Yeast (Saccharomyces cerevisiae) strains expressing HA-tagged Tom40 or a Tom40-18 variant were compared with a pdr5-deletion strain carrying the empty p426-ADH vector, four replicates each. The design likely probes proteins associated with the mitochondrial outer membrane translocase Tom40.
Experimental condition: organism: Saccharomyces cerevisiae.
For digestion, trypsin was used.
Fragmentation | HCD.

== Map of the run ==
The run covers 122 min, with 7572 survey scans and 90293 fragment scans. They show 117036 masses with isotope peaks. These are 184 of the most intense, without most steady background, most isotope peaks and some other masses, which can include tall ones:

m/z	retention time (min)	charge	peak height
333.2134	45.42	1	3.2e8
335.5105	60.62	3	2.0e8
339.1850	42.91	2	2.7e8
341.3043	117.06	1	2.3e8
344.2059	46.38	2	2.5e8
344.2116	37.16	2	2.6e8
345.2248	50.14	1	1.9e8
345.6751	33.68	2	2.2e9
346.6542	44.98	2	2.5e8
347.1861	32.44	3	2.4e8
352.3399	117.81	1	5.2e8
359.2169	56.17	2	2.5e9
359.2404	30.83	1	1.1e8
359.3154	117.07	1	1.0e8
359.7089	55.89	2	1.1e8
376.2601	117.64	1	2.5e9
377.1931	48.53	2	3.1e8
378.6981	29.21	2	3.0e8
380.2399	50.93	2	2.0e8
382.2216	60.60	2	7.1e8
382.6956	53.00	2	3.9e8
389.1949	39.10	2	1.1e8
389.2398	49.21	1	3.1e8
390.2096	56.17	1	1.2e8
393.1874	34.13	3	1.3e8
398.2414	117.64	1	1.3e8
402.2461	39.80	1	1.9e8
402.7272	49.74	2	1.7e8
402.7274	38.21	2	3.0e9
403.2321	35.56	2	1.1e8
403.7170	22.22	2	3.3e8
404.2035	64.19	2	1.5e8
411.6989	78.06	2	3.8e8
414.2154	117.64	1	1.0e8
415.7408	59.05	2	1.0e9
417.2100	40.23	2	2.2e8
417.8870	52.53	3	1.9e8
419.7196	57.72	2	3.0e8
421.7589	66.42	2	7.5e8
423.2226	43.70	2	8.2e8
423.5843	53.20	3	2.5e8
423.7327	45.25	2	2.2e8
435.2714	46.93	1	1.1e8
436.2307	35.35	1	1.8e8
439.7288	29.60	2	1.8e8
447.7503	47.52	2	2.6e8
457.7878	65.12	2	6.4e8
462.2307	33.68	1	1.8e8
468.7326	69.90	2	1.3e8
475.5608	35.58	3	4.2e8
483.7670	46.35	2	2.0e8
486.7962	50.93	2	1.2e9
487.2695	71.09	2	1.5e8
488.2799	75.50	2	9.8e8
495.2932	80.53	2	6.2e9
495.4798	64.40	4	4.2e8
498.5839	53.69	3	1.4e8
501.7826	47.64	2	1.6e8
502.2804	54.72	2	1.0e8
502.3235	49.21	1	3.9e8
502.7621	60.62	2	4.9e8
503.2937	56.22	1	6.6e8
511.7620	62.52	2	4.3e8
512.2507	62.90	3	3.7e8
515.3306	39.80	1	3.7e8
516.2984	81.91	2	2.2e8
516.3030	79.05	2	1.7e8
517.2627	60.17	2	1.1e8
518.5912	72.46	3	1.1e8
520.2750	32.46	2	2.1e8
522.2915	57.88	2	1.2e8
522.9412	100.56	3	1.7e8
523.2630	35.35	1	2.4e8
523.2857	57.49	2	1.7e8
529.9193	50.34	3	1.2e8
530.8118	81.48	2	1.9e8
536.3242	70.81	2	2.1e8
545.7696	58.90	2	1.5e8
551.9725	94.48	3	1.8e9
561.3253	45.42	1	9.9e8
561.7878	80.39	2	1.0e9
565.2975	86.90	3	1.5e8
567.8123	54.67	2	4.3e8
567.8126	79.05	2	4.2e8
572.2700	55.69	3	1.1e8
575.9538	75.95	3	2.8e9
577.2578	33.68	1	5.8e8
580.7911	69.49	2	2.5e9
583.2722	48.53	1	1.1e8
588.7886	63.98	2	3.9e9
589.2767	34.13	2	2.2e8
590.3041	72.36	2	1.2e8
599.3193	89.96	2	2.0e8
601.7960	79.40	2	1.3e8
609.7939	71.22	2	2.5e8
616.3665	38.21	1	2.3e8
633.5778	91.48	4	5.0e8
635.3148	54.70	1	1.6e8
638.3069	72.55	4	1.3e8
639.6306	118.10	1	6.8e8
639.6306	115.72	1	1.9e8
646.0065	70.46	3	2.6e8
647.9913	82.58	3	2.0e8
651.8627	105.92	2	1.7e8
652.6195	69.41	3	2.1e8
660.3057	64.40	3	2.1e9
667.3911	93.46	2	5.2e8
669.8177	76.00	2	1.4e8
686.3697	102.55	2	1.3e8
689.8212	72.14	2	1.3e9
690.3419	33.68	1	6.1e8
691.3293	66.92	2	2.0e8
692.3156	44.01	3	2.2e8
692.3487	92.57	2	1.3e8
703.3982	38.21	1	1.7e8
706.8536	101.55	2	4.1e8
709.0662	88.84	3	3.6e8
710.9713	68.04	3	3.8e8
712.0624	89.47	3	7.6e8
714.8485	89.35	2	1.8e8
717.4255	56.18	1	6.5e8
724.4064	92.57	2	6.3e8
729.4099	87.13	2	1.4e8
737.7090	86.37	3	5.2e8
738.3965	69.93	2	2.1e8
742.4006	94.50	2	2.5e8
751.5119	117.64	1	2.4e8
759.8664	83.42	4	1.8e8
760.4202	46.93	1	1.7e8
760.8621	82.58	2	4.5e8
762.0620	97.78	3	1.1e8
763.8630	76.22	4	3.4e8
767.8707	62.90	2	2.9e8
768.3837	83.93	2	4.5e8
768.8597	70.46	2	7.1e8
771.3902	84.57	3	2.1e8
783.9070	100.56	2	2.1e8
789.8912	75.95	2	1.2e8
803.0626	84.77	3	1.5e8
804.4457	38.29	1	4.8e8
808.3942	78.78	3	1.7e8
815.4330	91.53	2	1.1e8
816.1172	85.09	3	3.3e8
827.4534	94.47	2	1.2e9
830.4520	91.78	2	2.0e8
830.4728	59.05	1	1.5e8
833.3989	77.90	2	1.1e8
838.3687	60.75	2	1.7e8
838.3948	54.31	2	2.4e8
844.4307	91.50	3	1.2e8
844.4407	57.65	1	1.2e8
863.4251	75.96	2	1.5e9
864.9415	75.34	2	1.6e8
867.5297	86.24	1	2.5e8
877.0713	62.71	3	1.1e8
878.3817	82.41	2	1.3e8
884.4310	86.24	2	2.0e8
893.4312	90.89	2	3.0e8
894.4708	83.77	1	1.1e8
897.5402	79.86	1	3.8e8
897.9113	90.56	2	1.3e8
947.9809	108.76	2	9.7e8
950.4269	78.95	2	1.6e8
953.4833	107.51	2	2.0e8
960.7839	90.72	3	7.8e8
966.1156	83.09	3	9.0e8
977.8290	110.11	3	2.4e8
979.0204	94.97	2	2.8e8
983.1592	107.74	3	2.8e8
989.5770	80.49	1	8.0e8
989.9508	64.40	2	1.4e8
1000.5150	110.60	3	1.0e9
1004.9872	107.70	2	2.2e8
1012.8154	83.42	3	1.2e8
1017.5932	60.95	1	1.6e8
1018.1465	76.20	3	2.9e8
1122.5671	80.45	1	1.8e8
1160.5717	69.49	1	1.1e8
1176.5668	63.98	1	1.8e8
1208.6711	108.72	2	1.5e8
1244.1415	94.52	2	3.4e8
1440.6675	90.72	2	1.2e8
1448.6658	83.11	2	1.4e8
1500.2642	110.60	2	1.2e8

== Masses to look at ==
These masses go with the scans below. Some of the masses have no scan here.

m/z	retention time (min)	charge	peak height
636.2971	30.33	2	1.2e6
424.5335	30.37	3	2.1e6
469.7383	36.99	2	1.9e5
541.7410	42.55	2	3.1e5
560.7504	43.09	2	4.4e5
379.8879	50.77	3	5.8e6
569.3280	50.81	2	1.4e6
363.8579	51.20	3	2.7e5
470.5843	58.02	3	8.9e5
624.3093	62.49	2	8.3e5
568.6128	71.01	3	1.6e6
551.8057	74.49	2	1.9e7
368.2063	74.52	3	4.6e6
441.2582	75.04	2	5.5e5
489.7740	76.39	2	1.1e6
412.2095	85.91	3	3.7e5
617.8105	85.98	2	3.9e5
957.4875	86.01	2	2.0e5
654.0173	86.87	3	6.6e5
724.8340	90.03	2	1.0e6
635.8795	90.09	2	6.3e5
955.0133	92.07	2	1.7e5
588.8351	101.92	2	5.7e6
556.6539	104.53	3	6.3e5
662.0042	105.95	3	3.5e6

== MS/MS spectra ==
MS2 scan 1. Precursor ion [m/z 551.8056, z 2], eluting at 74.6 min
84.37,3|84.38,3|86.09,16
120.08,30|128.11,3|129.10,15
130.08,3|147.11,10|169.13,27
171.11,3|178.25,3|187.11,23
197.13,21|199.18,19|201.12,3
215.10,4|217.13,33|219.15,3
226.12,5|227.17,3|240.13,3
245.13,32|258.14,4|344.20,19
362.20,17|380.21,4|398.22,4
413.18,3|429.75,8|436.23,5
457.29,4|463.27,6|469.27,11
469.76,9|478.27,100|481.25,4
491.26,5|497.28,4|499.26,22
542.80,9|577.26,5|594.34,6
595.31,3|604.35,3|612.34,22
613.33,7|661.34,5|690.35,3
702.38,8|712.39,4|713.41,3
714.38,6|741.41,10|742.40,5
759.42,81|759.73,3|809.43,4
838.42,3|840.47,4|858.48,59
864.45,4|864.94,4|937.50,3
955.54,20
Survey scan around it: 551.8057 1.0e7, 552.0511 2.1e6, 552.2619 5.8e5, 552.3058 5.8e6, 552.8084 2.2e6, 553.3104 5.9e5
Assignment: FPVFIHSQK (prob. 0.99)
Annotation: 86.09 imm(L/I), 120.08 imm(F), 129.10 y1-H2O, 130.08 y1-NH3, 147.11 y1, 169.13 int. PV-CO, 197.13 int. PV, 217.13 a2, 245.13 b2, 258.14 y2-NH3, 344.20 b3, 362.20 y3, 380.21 y6++, 398.22 int. FIH, 429.75 y7++, 463.27 a4, 469.27 y8-H2O++, 469.76 y8-NH3++, 478.27 y8++, 481.25 y4-H2O, 491.26 b4, 497.28 int. VFIH, 499.26 y4, 542.80 prec-H2O++, 594.34 y5-H2O, 595.31 y5-NH3, 604.35 b5, 612.34 y5, 713.41 a6, 741.41 b6, 742.40 y6-NH3, 759.42 y6, 840.47 y7-H2O, 858.48 y7, 955.54 y8

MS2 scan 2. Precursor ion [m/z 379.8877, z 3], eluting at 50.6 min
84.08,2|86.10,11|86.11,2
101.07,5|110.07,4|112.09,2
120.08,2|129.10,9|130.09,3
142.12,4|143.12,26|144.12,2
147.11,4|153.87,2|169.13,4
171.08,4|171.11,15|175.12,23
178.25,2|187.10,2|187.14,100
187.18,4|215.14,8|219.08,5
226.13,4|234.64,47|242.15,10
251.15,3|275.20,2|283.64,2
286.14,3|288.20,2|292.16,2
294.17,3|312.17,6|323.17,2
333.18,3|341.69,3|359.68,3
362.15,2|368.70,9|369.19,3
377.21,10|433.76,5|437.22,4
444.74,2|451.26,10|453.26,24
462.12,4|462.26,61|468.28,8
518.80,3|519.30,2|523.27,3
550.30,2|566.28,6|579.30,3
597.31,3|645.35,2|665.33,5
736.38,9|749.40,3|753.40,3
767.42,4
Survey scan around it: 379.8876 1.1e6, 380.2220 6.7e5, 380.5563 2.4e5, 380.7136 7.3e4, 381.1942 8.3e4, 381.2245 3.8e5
Assignment: TIGIAVDHRR (prob. 0.99)
Annotation: 86.10 imm(L/I), 110.07 imm(H), 112.09 imm(R-NH3), 143.12 int. IG-CO, 144.12 int. IG-CO isotope, 171.11 int. IG, 175.12 y1, 187.14 a2, 215.14 b2, 226.13 y3-NH3++, 234.64 y3++, 242.15 int. GIA, 283.64 y4-NH3++, 292.16 y4++, 333.18 y5-NH3++, 341.69 y5++, 368.70 y6-NH3++, 377.21 y6++, 433.76 y7++, 451.26 y3-NH3, 453.26 y8-H2O++, 462.26 y8++, 468.28 y3, 518.80 y9++, 566.28 y4-NH3, 736.38 y6-NH3

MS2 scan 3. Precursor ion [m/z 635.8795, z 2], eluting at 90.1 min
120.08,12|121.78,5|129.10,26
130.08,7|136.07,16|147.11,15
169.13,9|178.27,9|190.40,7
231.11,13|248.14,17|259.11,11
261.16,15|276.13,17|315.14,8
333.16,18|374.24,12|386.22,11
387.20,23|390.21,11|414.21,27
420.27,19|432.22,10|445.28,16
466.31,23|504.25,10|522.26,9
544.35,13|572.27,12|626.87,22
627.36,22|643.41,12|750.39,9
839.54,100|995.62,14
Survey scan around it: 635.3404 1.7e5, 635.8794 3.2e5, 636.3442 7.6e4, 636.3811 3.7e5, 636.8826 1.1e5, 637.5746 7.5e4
Assignment: QFGVPVVVAINK (prob. 0.99)
Annotation: 120.08 imm(F), 129.10 y1-H2O, 130.08 y1-NH3, 147.11 y1, 248.14 a2, 259.11 b2-NH3, 261.16 y2, 276.13 b2, 315.14 b3-H2O, 333.16 b3, 374.24 y3, 414.21 b4-H2O, 420.27 y8++, 432.22 b4, 445.28 y4, 544.35 y5, 626.87 prec-H2O++, 627.36 prec-NH3++, 643.41 y6, 839.54 y8, 995.62 y10

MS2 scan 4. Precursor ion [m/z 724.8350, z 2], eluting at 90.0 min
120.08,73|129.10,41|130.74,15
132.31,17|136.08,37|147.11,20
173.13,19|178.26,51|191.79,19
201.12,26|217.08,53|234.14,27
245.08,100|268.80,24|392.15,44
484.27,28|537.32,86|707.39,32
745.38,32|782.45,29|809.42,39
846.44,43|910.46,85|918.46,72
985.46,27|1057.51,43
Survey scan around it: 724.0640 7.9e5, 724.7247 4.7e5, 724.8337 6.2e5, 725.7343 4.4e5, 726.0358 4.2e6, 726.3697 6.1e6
Assignment: DEFFTSM(ox)VLESK (prob. 0.99)
Annotation: 120.08 imm(F), 129.10 y1-H2O, 147.11 y1, 217.08 a2, 234.14 y2, 245.08 b2, 392.15 b3, 809.42 y7, 910.46 y8, 1057.51 y9

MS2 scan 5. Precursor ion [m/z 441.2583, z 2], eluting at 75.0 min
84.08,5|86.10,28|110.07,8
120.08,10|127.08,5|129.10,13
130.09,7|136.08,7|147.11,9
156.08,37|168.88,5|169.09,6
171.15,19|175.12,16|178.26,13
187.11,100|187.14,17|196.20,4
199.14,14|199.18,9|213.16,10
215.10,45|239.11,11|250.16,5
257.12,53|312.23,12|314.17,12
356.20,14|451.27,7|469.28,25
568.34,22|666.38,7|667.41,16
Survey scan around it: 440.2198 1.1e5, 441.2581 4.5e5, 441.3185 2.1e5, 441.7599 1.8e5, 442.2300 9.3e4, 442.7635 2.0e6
Assignment: DVVVLVTH (prob. 0.99)
Annotation: 86.10 imm(L/I), 110.07 imm(H), 156.08 y1, 171.15 int. VV-CO, 187.11 a2, 199.14 int. VV, 213.16 int. VL, 215.10 b2, 239.11 y2-H2O, 257.12 y2, 312.23 int. VVL, 314.17 b3, 356.20 y3, 451.27 y4-H2O, 469.28 y4, 568.34 y5, 667.41 y6

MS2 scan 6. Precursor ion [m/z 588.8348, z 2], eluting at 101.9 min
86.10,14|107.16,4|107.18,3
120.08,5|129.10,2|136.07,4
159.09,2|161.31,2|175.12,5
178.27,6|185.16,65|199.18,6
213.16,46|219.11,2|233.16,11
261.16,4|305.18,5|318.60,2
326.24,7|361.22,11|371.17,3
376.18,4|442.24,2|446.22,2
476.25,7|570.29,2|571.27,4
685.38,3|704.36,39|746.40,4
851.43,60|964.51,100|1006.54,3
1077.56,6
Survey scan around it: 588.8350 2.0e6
Assignment: VILFDLDSVR (prob. 0.99)
Annotation: 86.10 imm(L/I), 120.08 imm(F), 175.12 y1, 185.16 a2, 213.16 b2, 233.16 int. LF-CO, 261.16 int. LF, 326.24 b3, 361.22 y3, 376.18 int. LFD, 476.25 y4, 704.36 y6, 851.43 y7, 964.51 y8

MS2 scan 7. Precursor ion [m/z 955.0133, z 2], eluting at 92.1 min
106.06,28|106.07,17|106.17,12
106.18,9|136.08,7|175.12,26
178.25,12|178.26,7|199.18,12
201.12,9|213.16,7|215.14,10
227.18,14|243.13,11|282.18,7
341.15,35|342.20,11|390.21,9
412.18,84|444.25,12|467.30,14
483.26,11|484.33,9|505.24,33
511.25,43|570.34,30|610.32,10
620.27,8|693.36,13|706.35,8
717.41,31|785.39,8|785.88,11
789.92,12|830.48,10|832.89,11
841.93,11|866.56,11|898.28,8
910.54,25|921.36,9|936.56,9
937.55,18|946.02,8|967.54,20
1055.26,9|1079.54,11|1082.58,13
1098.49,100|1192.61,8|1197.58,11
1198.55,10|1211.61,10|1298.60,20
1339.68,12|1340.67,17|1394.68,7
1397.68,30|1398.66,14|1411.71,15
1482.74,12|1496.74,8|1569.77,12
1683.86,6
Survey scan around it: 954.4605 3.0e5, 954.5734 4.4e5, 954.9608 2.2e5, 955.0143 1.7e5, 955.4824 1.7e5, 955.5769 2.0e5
Assignment: ILISAAEEDHIFPANLR (prob. 0.99)
Annotation: 175.12 y1, 199.18 a2, 227.18 b2, 570.34 y5, 706.35 y12++, 717.41 y6, 785.39 y14++, 830.48 y7, 841.93 y15++, 946.02 prec-H2O++, 967.54 y8, 1079.54 b10, 1082.58 y9, 1192.61 b11, 1211.61 y10, 1339.68 b12, 1340.67 y11, 1394.68 y12-NH3, 1411.71 y12, 1482.74 y13, 1569.77 y14

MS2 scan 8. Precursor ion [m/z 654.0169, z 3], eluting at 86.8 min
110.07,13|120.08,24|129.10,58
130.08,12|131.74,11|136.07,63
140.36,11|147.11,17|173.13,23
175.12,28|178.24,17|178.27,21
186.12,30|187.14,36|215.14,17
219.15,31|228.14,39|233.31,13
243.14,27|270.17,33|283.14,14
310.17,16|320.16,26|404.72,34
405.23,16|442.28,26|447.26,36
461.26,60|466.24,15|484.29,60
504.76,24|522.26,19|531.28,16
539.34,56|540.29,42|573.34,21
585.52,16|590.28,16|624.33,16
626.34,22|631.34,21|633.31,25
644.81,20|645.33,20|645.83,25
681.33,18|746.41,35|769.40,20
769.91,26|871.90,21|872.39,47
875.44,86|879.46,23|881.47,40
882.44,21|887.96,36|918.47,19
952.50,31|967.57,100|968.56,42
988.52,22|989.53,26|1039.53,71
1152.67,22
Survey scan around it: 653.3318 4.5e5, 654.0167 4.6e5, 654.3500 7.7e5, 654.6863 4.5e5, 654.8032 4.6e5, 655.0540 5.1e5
Assignment: GKDIKHEISASLEELYK (prob. 0.99)
Annotation: 110.07 imm(H), 129.10 y1-H2O, 130.08 y1-NH3, 136.07 imm(Y), 147.11 y1, 186.12 b2, 283.14 b3-H2O, 310.17 y2, 404.72 b7++, 461.26 b8++, 531.28 b10-H2O++, 540.29 b10++, 631.34 b12-H2O++, 769.40 b14++, 769.91 b14++ isotope, 879.46 y15-NH3++, 881.47 y7, 887.96 y15++, 952.50 y8, 1039.53 y9

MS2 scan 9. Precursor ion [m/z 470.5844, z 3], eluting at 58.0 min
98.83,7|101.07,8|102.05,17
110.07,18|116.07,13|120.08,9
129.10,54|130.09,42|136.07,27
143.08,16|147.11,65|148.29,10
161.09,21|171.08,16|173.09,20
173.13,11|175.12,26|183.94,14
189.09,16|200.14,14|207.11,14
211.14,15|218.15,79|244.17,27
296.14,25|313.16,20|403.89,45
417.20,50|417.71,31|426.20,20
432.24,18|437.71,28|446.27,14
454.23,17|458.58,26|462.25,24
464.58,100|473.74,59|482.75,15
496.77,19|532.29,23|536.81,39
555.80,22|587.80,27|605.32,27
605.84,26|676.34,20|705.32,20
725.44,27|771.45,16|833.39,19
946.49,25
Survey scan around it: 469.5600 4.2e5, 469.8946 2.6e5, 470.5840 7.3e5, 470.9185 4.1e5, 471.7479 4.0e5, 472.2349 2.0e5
Assignment: EAHDRIELVEAK (prob. 0.99)
Annotation: 102.05 a1, 110.07 imm(H), 129.10 y1-H2O, 130.09 y1-NH3, 147.11 y1, 173.09 a2, 200.14 y2-H2O, 218.15 y2, 296.14 b5-H2O++, 403.89 y10+++, 417.20 b7-H2O++, 426.20 b7++, 464.58 prec-H2O+++, 473.74 b8-H2O++, 482.75 b8++, 532.29 b9++, 536.81 y9++, 587.80 b10-H2O++, 605.32 y10++, 705.32 b6-NH3, 833.39 b7-H2O, 946.49 b8-H2O

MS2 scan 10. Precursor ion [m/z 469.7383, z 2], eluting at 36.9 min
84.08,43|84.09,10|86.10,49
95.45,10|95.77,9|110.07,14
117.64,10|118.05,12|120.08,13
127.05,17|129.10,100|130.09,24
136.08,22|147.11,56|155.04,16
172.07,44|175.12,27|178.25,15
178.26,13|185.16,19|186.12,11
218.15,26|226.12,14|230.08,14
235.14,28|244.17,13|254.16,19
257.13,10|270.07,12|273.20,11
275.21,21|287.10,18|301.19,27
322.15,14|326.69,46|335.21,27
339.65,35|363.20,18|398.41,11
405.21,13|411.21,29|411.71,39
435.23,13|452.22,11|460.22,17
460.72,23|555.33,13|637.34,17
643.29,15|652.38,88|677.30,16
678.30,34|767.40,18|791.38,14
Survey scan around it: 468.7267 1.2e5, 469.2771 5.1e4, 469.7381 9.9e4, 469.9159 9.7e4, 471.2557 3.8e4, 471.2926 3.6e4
Assignment: GNDPSHIAK (prob. 0.99)
Annotation: 84.08 imm(K-NH3), 86.10 imm(L/I), 110.07 imm(H), 129.10 y1-H2O, 130.09 y1-NH3, 147.11 y1, 155.04 b2-NH3, 172.07 b2, 218.15 y2, 270.07 b3-NH3, 287.10 b3, 322.15 int. PSH, 326.69 y6++, 435.23 int. PSHI, 555.33 y5, 652.38 y6, 767.40 y7

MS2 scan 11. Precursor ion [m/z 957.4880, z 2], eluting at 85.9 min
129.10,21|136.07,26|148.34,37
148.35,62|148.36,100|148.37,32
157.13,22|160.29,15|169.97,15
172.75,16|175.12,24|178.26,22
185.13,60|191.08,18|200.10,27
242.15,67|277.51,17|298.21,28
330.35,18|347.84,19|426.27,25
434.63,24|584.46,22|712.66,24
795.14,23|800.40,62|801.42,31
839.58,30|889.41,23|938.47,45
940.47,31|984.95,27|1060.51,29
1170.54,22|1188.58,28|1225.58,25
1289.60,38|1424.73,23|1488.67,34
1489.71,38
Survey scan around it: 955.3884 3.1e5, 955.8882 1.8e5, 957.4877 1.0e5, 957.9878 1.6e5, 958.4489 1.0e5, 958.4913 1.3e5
Assignment: AILQAQTETGTPFM(ox)VYK (prob. 0.85)
Annotation: 129.10 y1-H2O, 136.07 imm(Y), 157.13 a2, 185.13 b2, 298.21 b3, 426.27 b4, 800.40 y6, 940.47 y8-H2O, 1170.54 y10-H2O, 1188.58 y10, 1289.60 y11, 1488.67 y13

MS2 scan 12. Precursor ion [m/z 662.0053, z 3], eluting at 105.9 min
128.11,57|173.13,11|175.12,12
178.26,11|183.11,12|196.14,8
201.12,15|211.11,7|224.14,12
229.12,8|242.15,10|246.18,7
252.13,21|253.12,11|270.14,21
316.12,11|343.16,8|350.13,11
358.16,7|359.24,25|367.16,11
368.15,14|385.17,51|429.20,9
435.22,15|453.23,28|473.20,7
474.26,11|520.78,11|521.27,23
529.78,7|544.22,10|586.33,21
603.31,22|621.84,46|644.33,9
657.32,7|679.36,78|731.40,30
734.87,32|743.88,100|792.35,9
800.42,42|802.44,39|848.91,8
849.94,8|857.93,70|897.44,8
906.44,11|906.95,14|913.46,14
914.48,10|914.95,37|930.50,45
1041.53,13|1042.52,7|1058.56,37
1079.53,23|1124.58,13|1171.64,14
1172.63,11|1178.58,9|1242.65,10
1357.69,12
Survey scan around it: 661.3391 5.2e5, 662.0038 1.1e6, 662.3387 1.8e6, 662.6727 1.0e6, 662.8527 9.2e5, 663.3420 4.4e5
Assignment: unassigned

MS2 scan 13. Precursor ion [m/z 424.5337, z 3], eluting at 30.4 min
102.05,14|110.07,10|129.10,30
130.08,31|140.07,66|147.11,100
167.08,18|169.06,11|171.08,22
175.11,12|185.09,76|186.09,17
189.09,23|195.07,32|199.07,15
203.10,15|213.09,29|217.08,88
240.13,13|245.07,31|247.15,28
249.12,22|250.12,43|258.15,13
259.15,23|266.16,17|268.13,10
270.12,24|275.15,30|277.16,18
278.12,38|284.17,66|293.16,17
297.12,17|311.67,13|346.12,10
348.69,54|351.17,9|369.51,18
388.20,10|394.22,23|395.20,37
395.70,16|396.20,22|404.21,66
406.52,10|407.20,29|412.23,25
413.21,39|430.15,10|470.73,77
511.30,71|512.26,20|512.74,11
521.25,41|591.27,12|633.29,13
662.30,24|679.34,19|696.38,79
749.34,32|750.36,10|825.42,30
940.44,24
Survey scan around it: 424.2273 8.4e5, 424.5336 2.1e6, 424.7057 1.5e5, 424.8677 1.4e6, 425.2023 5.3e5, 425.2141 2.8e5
Assignment: ETTDEGQVQHK (prob. 0.99)
Annotation: 102.05 a1, 110.07 imm(H), 129.10 y1-H2O, 130.08 y1-NH3, 147.11 y1, 189.09 int. TD-CO, 199.07 int. TD-H2O, 203.10 a2, 213.09 b2-H2O, 217.08 int. TD, 245.07 int. DE, 266.16 y2-H2O, 284.17 y2, 311.67 y5-NH3++, 348.69 y6++, 394.22 y3-H2O, 395.20 y3-NH3, 404.21 y7-H2O++, 412.23 y3, 413.21 y7++, 430.15 int. DEGQ, 470.73 y8++, 511.30 y4, 512.74 y9-NH3++, 521.25 y9++, 679.34 y6-NH3, 696.38 y6, 825.42 y7, 940.44 y8

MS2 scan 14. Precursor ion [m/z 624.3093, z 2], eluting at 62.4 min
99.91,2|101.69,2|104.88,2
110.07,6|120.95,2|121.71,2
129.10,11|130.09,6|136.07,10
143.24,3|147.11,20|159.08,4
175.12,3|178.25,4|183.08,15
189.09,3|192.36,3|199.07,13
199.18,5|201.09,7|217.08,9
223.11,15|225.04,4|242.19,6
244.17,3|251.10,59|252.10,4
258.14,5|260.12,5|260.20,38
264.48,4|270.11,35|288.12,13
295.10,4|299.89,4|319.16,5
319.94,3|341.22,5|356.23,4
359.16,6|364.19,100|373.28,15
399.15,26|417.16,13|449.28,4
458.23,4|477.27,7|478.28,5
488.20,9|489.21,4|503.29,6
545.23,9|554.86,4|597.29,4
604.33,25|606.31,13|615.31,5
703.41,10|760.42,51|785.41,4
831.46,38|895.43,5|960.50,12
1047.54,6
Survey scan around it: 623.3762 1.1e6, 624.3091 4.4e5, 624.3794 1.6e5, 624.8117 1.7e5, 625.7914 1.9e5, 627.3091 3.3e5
Assignment: (ac)-SASEAGVTEQVK (prob. 0.99)
Annotation: 129.10 y1-H2O, 130.09 y1-NH3, 147.11 y1, 159.08 int. AS, 183.08 b2-H2O, 189.09 int. SE-CO, 199.07 int. SE-H2O, 201.09 b2, 217.08 int. SE, 260.12 a3, 270.11 b3-H2O, 288.12 b3, 359.16 int. TEQ, 399.15 b4-H2O, 417.16 b4, 458.23 int. VTEQ, 488.20 b5, 503.29 y4, 545.23 b6, 604.33 y5, 615.31 prec-H2O++, 703.41 y6, 760.42 y7, 831.46 y8, 960.50 y9, 1047.54 y10

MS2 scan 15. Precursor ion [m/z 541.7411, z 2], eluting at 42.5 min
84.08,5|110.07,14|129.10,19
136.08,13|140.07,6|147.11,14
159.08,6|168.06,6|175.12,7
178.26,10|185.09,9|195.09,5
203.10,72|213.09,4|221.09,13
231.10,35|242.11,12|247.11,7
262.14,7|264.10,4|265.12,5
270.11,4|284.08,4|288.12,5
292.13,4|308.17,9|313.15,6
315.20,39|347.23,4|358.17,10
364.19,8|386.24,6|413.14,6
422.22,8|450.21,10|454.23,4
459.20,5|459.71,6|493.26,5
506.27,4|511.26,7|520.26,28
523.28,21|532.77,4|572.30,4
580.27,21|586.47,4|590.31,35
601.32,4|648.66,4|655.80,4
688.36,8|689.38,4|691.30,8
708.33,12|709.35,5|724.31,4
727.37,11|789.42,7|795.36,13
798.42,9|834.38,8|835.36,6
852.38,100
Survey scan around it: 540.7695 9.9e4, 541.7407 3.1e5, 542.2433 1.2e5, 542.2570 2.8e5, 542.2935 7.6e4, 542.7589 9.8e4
Assignment: TEGSQGNFDK (prob. 0.99)
Annotation: 84.08 imm(K-NH3), 129.10 y1-H2O, 147.11 y1, 203.10 a2, 213.09 b2-H2O, 231.10 b2, 262.14 y2, 270.11 b3-H2O, 288.12 b3, 580.27 y5, 691.30 y6-NH3, 708.33 y6, 795.36 y7, 834.38 y8-H2O, 835.36 y8-NH3, 852.38 y8

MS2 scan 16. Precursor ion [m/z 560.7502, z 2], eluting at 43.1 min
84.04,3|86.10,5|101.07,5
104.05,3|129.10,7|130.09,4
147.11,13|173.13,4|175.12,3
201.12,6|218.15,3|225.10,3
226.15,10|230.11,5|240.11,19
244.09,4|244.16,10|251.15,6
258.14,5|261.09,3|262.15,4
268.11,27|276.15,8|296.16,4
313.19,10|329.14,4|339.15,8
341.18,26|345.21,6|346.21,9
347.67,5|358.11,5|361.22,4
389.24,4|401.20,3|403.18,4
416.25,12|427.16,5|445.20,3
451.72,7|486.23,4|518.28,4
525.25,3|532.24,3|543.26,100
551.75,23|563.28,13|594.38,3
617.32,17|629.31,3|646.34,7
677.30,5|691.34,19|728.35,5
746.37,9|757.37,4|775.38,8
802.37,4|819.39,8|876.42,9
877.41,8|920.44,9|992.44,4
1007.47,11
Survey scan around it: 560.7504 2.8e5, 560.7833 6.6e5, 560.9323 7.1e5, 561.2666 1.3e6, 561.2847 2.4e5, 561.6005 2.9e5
Assignment: QDMESNPTAK (prob. 0.99)
Annotation: 84.04 imm(E-H2O), 101.07 a1, 104.05 imm(M), 129.10 y1-H2O, 130.09 y1-NH3, 147.11 y1, 201.12 y2-NH3, 218.15 y2, 244.09 b2, 358.11 b3-NH3, 416.25 y4, 551.75 prec-H2O++, 617.32 y6, 728.35 y7-H2O, 746.37 y7, 877.41 y8, 992.44 y9
Further peaks fit a co-eluting peptide: ISTQQSDVSR (2+, m/z 560.78): 175.12 y1, 262.15 y2, 361.22 y3, 563.28 y5, 691.34 y6, 819.39 y7, 920.44 y8, 1007.47 y9

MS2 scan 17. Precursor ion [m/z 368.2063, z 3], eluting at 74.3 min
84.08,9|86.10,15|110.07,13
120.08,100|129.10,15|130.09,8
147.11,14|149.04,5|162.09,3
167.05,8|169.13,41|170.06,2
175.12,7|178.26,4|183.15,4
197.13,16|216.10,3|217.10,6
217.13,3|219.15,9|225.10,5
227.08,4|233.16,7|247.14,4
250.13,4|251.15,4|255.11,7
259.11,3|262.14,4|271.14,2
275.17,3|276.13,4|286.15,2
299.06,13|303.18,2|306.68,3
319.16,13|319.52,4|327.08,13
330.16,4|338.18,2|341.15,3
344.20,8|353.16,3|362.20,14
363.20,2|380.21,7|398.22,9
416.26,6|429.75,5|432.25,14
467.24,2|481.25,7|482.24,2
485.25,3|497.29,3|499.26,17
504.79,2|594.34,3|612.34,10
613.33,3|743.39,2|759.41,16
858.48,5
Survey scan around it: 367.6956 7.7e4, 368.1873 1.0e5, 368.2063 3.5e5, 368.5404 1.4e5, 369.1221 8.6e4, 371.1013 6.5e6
The same neutral mass as scan 1, at another charge and at about the same time. The peaks in common include that scan's y1, y3, y4, y5, y6, y6++, y7 and y7++.
Assignment: FPVFIHSQK (prob. 0.99)
Annotation: 84.08 imm(K-NH3), 86.10 imm(L/I), 110.07 imm(H), 120.08 imm(F), 129.10 y1-H2O, 130.09 y1-NH3, 147.11 y1, 169.13 int. PV-CO, 197.13 int. PV, 216.10 int. SQ, 217.13 a2, 219.15 int. VF-CO, 225.10 int. HS, 247.14 int. VF, 250.13 y4++, 251.15 int. IH, 275.17 y2, 306.68 y5++, 338.18 int. IHS, 344.20 b3, 353.16 int. HSQ, 362.20 y3, 380.21 y6++, 398.22 int. FIH, 429.75 y7++, 481.25 y4-H2O, 485.25 int. FIHS, 497.29 int. VFIH, 499.26 y4, 594.34 y5-H2O, 612.34 y5, 759.41 y6, 858.48 y7

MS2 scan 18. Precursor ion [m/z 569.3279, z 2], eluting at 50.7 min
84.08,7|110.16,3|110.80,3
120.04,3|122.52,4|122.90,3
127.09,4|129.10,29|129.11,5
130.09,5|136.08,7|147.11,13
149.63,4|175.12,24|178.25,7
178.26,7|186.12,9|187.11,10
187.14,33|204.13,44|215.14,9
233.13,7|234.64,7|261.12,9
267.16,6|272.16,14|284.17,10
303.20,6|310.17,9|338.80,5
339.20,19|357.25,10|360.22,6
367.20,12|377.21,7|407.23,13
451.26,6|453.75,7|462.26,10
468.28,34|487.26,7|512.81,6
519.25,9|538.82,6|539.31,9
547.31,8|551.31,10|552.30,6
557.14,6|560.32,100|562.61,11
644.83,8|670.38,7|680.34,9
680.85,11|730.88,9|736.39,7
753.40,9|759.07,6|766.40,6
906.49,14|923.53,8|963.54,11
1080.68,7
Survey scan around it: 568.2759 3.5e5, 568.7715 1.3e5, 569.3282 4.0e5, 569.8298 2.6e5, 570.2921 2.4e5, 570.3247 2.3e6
The same neutral mass as scan 2, in a different charge state and at about the same time. Recurring here: scan 2's b2, y1, y3, y6++ and y8++.
Assignment: TIGIAVDHRR (prob. 0.95)
Annotation: 175.12 y1, 187.14 a2, 215.14 b2, 272.16 b3, 377.21 y6++, 453.75 y8-NH3++, 462.26 y8++, 468.28 y3, 560.32 prec-H2O++, 670.38 b7, 736.39 y6-NH3, 753.40 y6, 906.49 y8-NH3, 923.53 y8, 963.54 b9

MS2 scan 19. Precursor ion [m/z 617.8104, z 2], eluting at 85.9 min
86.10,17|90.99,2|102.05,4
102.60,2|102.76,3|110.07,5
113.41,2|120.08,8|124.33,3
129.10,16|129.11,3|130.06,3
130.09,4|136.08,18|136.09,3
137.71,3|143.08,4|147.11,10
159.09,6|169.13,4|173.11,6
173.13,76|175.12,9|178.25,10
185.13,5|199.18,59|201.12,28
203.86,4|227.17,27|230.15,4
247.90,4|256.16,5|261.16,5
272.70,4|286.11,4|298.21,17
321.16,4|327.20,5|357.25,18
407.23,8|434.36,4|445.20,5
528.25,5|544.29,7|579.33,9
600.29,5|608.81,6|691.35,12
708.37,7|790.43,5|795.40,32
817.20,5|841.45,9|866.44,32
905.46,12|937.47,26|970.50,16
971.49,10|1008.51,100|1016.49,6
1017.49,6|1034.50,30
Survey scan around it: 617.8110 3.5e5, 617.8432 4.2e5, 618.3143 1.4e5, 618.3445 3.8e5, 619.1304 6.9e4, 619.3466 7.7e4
Assignment: SIEDVFHLM(ox)K (prob. 0.99)
Annotation: 86.10 imm(L/I), 102.05 imm(E), 110.07 imm(H), 120.08 imm(F), 129.10 y1-H2O, 130.09 y1-NH3, 147.11 y1, 173.13 a2, 201.12 b2, 230.15 y2-CH4SO, 407.23 y3, 544.29 y4, 691.35 y5, 790.43 y6, 841.45 y7-CH4SO, 905.46 y7, 970.50 y8-CH4SO, 1016.49 y8-H2O, 1017.49 y8-H2O isotope, 1034.50 y8
Further peaks fit a co-eluting peptide: IIAAASELSGFR (2+, m/z 617.84): 175.12 y1, 227.17 b2, 298.21 b3, 795.40 y7, 866.44 y8, 937.47 y9, 1008.51 y10

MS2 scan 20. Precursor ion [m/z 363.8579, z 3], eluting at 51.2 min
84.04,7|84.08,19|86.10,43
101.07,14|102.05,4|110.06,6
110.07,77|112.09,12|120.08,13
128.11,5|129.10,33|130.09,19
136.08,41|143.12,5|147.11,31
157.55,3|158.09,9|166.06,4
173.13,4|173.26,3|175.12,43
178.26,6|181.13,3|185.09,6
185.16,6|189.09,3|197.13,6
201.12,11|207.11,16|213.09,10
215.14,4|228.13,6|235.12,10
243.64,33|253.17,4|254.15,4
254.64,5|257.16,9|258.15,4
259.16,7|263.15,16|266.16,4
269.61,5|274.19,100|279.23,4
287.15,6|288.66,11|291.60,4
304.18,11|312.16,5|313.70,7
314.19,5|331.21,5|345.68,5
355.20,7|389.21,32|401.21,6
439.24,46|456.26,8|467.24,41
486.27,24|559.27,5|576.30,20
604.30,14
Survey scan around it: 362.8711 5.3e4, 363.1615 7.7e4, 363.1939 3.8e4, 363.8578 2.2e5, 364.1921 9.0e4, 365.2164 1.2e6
Assignment: RFYHPDVR (prob. 0.99)
Annotation: 110.07 imm(H), 112.09 imm(R-NH3), 120.08 imm(F), 136.08 imm(Y), 158.09 y1-NH3, 175.12 y1, 185.09 int. PD-CO, 213.09 int. PD, 235.12 int. HP, 243.64 y4++, 257.16 y2-NH3, 274.19 y2, 287.15 b2-NH3, 304.18 b2, 312.16 y5++, 389.21 y3, 439.24 a3, 467.24 b3, 486.27 y4, 576.30 a4, 604.30 b4

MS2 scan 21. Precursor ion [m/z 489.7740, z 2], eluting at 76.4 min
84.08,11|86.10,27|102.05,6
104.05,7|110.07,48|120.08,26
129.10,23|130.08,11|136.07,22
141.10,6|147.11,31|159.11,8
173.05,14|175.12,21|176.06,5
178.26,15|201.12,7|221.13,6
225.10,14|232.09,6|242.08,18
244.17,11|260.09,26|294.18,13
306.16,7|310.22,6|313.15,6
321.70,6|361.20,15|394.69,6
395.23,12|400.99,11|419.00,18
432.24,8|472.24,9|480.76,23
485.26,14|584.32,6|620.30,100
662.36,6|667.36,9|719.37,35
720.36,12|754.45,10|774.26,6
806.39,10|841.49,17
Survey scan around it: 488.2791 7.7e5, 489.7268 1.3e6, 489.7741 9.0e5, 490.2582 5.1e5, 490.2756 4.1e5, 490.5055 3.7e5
Assignment: HSFIVTFK (prob. 0.99)
Annotation: 84.08 imm(K-NH3), 86.10 imm(L/I), 110.07 imm(H), 120.08 imm(F), 129.10 y1-H2O, 130.08 y1-NH3, 147.11 y1, 225.10 b2, 294.18 y2, 395.23 y3, 480.76 prec-H2O++, 485.26 b4, 584.32 b5, 667.36 b6-H2O, 754.45 y6, 841.49 y7

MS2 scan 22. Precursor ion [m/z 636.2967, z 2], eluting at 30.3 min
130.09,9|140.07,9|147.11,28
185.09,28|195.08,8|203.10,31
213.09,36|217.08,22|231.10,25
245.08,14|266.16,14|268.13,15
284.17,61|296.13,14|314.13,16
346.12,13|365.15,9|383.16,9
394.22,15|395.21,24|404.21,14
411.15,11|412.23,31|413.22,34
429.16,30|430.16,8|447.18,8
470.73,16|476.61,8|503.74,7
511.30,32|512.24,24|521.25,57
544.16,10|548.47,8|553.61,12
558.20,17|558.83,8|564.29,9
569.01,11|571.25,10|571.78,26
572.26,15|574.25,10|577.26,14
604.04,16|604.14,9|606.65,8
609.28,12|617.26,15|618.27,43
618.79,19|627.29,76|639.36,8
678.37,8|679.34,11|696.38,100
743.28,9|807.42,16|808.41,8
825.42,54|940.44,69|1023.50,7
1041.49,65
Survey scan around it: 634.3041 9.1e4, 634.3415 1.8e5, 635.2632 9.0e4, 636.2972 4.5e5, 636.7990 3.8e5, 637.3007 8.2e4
Same neutral mass as scan 13, at another charge and at about the same time. Shared peaks include scan 13's y3, y4, y6, y7, y7++, y8, y8++ and y9++.
Assignment: ETTDEGQVQHK (prob. 0.99)
Annotation: 130.09 y1-NH3, 147.11 y1, 203.10 a2, 213.09 b2-H2O, 217.08 int. TD, 231.10 b2, 245.08 int. DE, 266.16 y2-H2O, 284.17 y2, 314.13 b3-H2O, 346.12 int. TDE, 394.22 y3-H2O, 395.21 y3-NH3, 404.21 y7-H2O++, 412.23 y3, 413.22 y7++, 429.16 b4-H2O, 430.16 int. DEGQ, 447.18 b4, 470.73 y8++, 511.30 y4, 512.24 y9-H2O++, 521.25 y9++, 558.20 b5-H2O, 571.78 y10++, 627.29 prec-H2O++, 639.36 y5, 696.38 y6, 743.28 b7-H2O, 807.42 y7-H2O, 825.42 y7, 940.44 y8, 1041.49 y9

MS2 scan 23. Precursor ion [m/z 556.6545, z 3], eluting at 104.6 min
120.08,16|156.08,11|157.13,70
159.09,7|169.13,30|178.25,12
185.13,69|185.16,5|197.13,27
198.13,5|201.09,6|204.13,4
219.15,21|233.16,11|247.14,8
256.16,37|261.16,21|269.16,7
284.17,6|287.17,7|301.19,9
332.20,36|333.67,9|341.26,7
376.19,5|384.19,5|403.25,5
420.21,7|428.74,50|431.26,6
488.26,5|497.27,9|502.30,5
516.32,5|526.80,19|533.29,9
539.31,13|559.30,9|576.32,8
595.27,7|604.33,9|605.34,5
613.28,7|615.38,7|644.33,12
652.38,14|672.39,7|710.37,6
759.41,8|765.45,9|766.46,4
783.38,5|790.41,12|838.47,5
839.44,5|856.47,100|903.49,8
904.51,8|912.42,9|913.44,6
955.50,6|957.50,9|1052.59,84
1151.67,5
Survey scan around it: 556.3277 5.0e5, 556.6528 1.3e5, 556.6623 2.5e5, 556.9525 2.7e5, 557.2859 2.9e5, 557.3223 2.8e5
Assignment: GGKPAQLIIWALSEGK (prob. 0.90)
Annotation: 159.09 imm(W), 204.13 y2, 420.21 y4, 431.26 b9-NH3++, 533.29 y5, 604.33 y6, 652.38 b7, 765.45 b8, 790.41 y7, 903.49 y8

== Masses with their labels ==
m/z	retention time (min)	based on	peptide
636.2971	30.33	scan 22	ETTDEGQVQHK
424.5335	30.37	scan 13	ETTDEGQVQHK
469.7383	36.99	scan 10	GNDPSHIAK
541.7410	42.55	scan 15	TEGSQGNFDK
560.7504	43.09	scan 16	QDMESNPTAK
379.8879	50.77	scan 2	TIGIAVDHRR
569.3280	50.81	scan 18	TIGIAVDHRR
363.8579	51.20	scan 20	RFYHPDVR
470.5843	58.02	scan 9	EAHDRIELVEAK
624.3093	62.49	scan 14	(ac)-SASEAGVTEQVK
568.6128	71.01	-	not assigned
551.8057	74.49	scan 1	FPVFIHSQK
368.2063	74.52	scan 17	FPVFIHSQK
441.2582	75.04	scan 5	DVVVLVTH
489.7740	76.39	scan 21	HSFIVTFK
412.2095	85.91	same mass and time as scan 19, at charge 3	SIEDVFHLM(ox)K
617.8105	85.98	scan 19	SIEDVFHLM(ox)K
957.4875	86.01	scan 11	AILQAQTETGTPFM(ox)VYK
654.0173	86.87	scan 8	GKDIKHEISASLEELYK
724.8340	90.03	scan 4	DEFFTSM(ox)VLESK
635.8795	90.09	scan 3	QFGVPVVVAINK
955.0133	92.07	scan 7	ILISAAEEDHIFPANLR
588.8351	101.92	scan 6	VILFDLDSVR
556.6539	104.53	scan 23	GGKPAQLIIWALSEGK
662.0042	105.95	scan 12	not assigned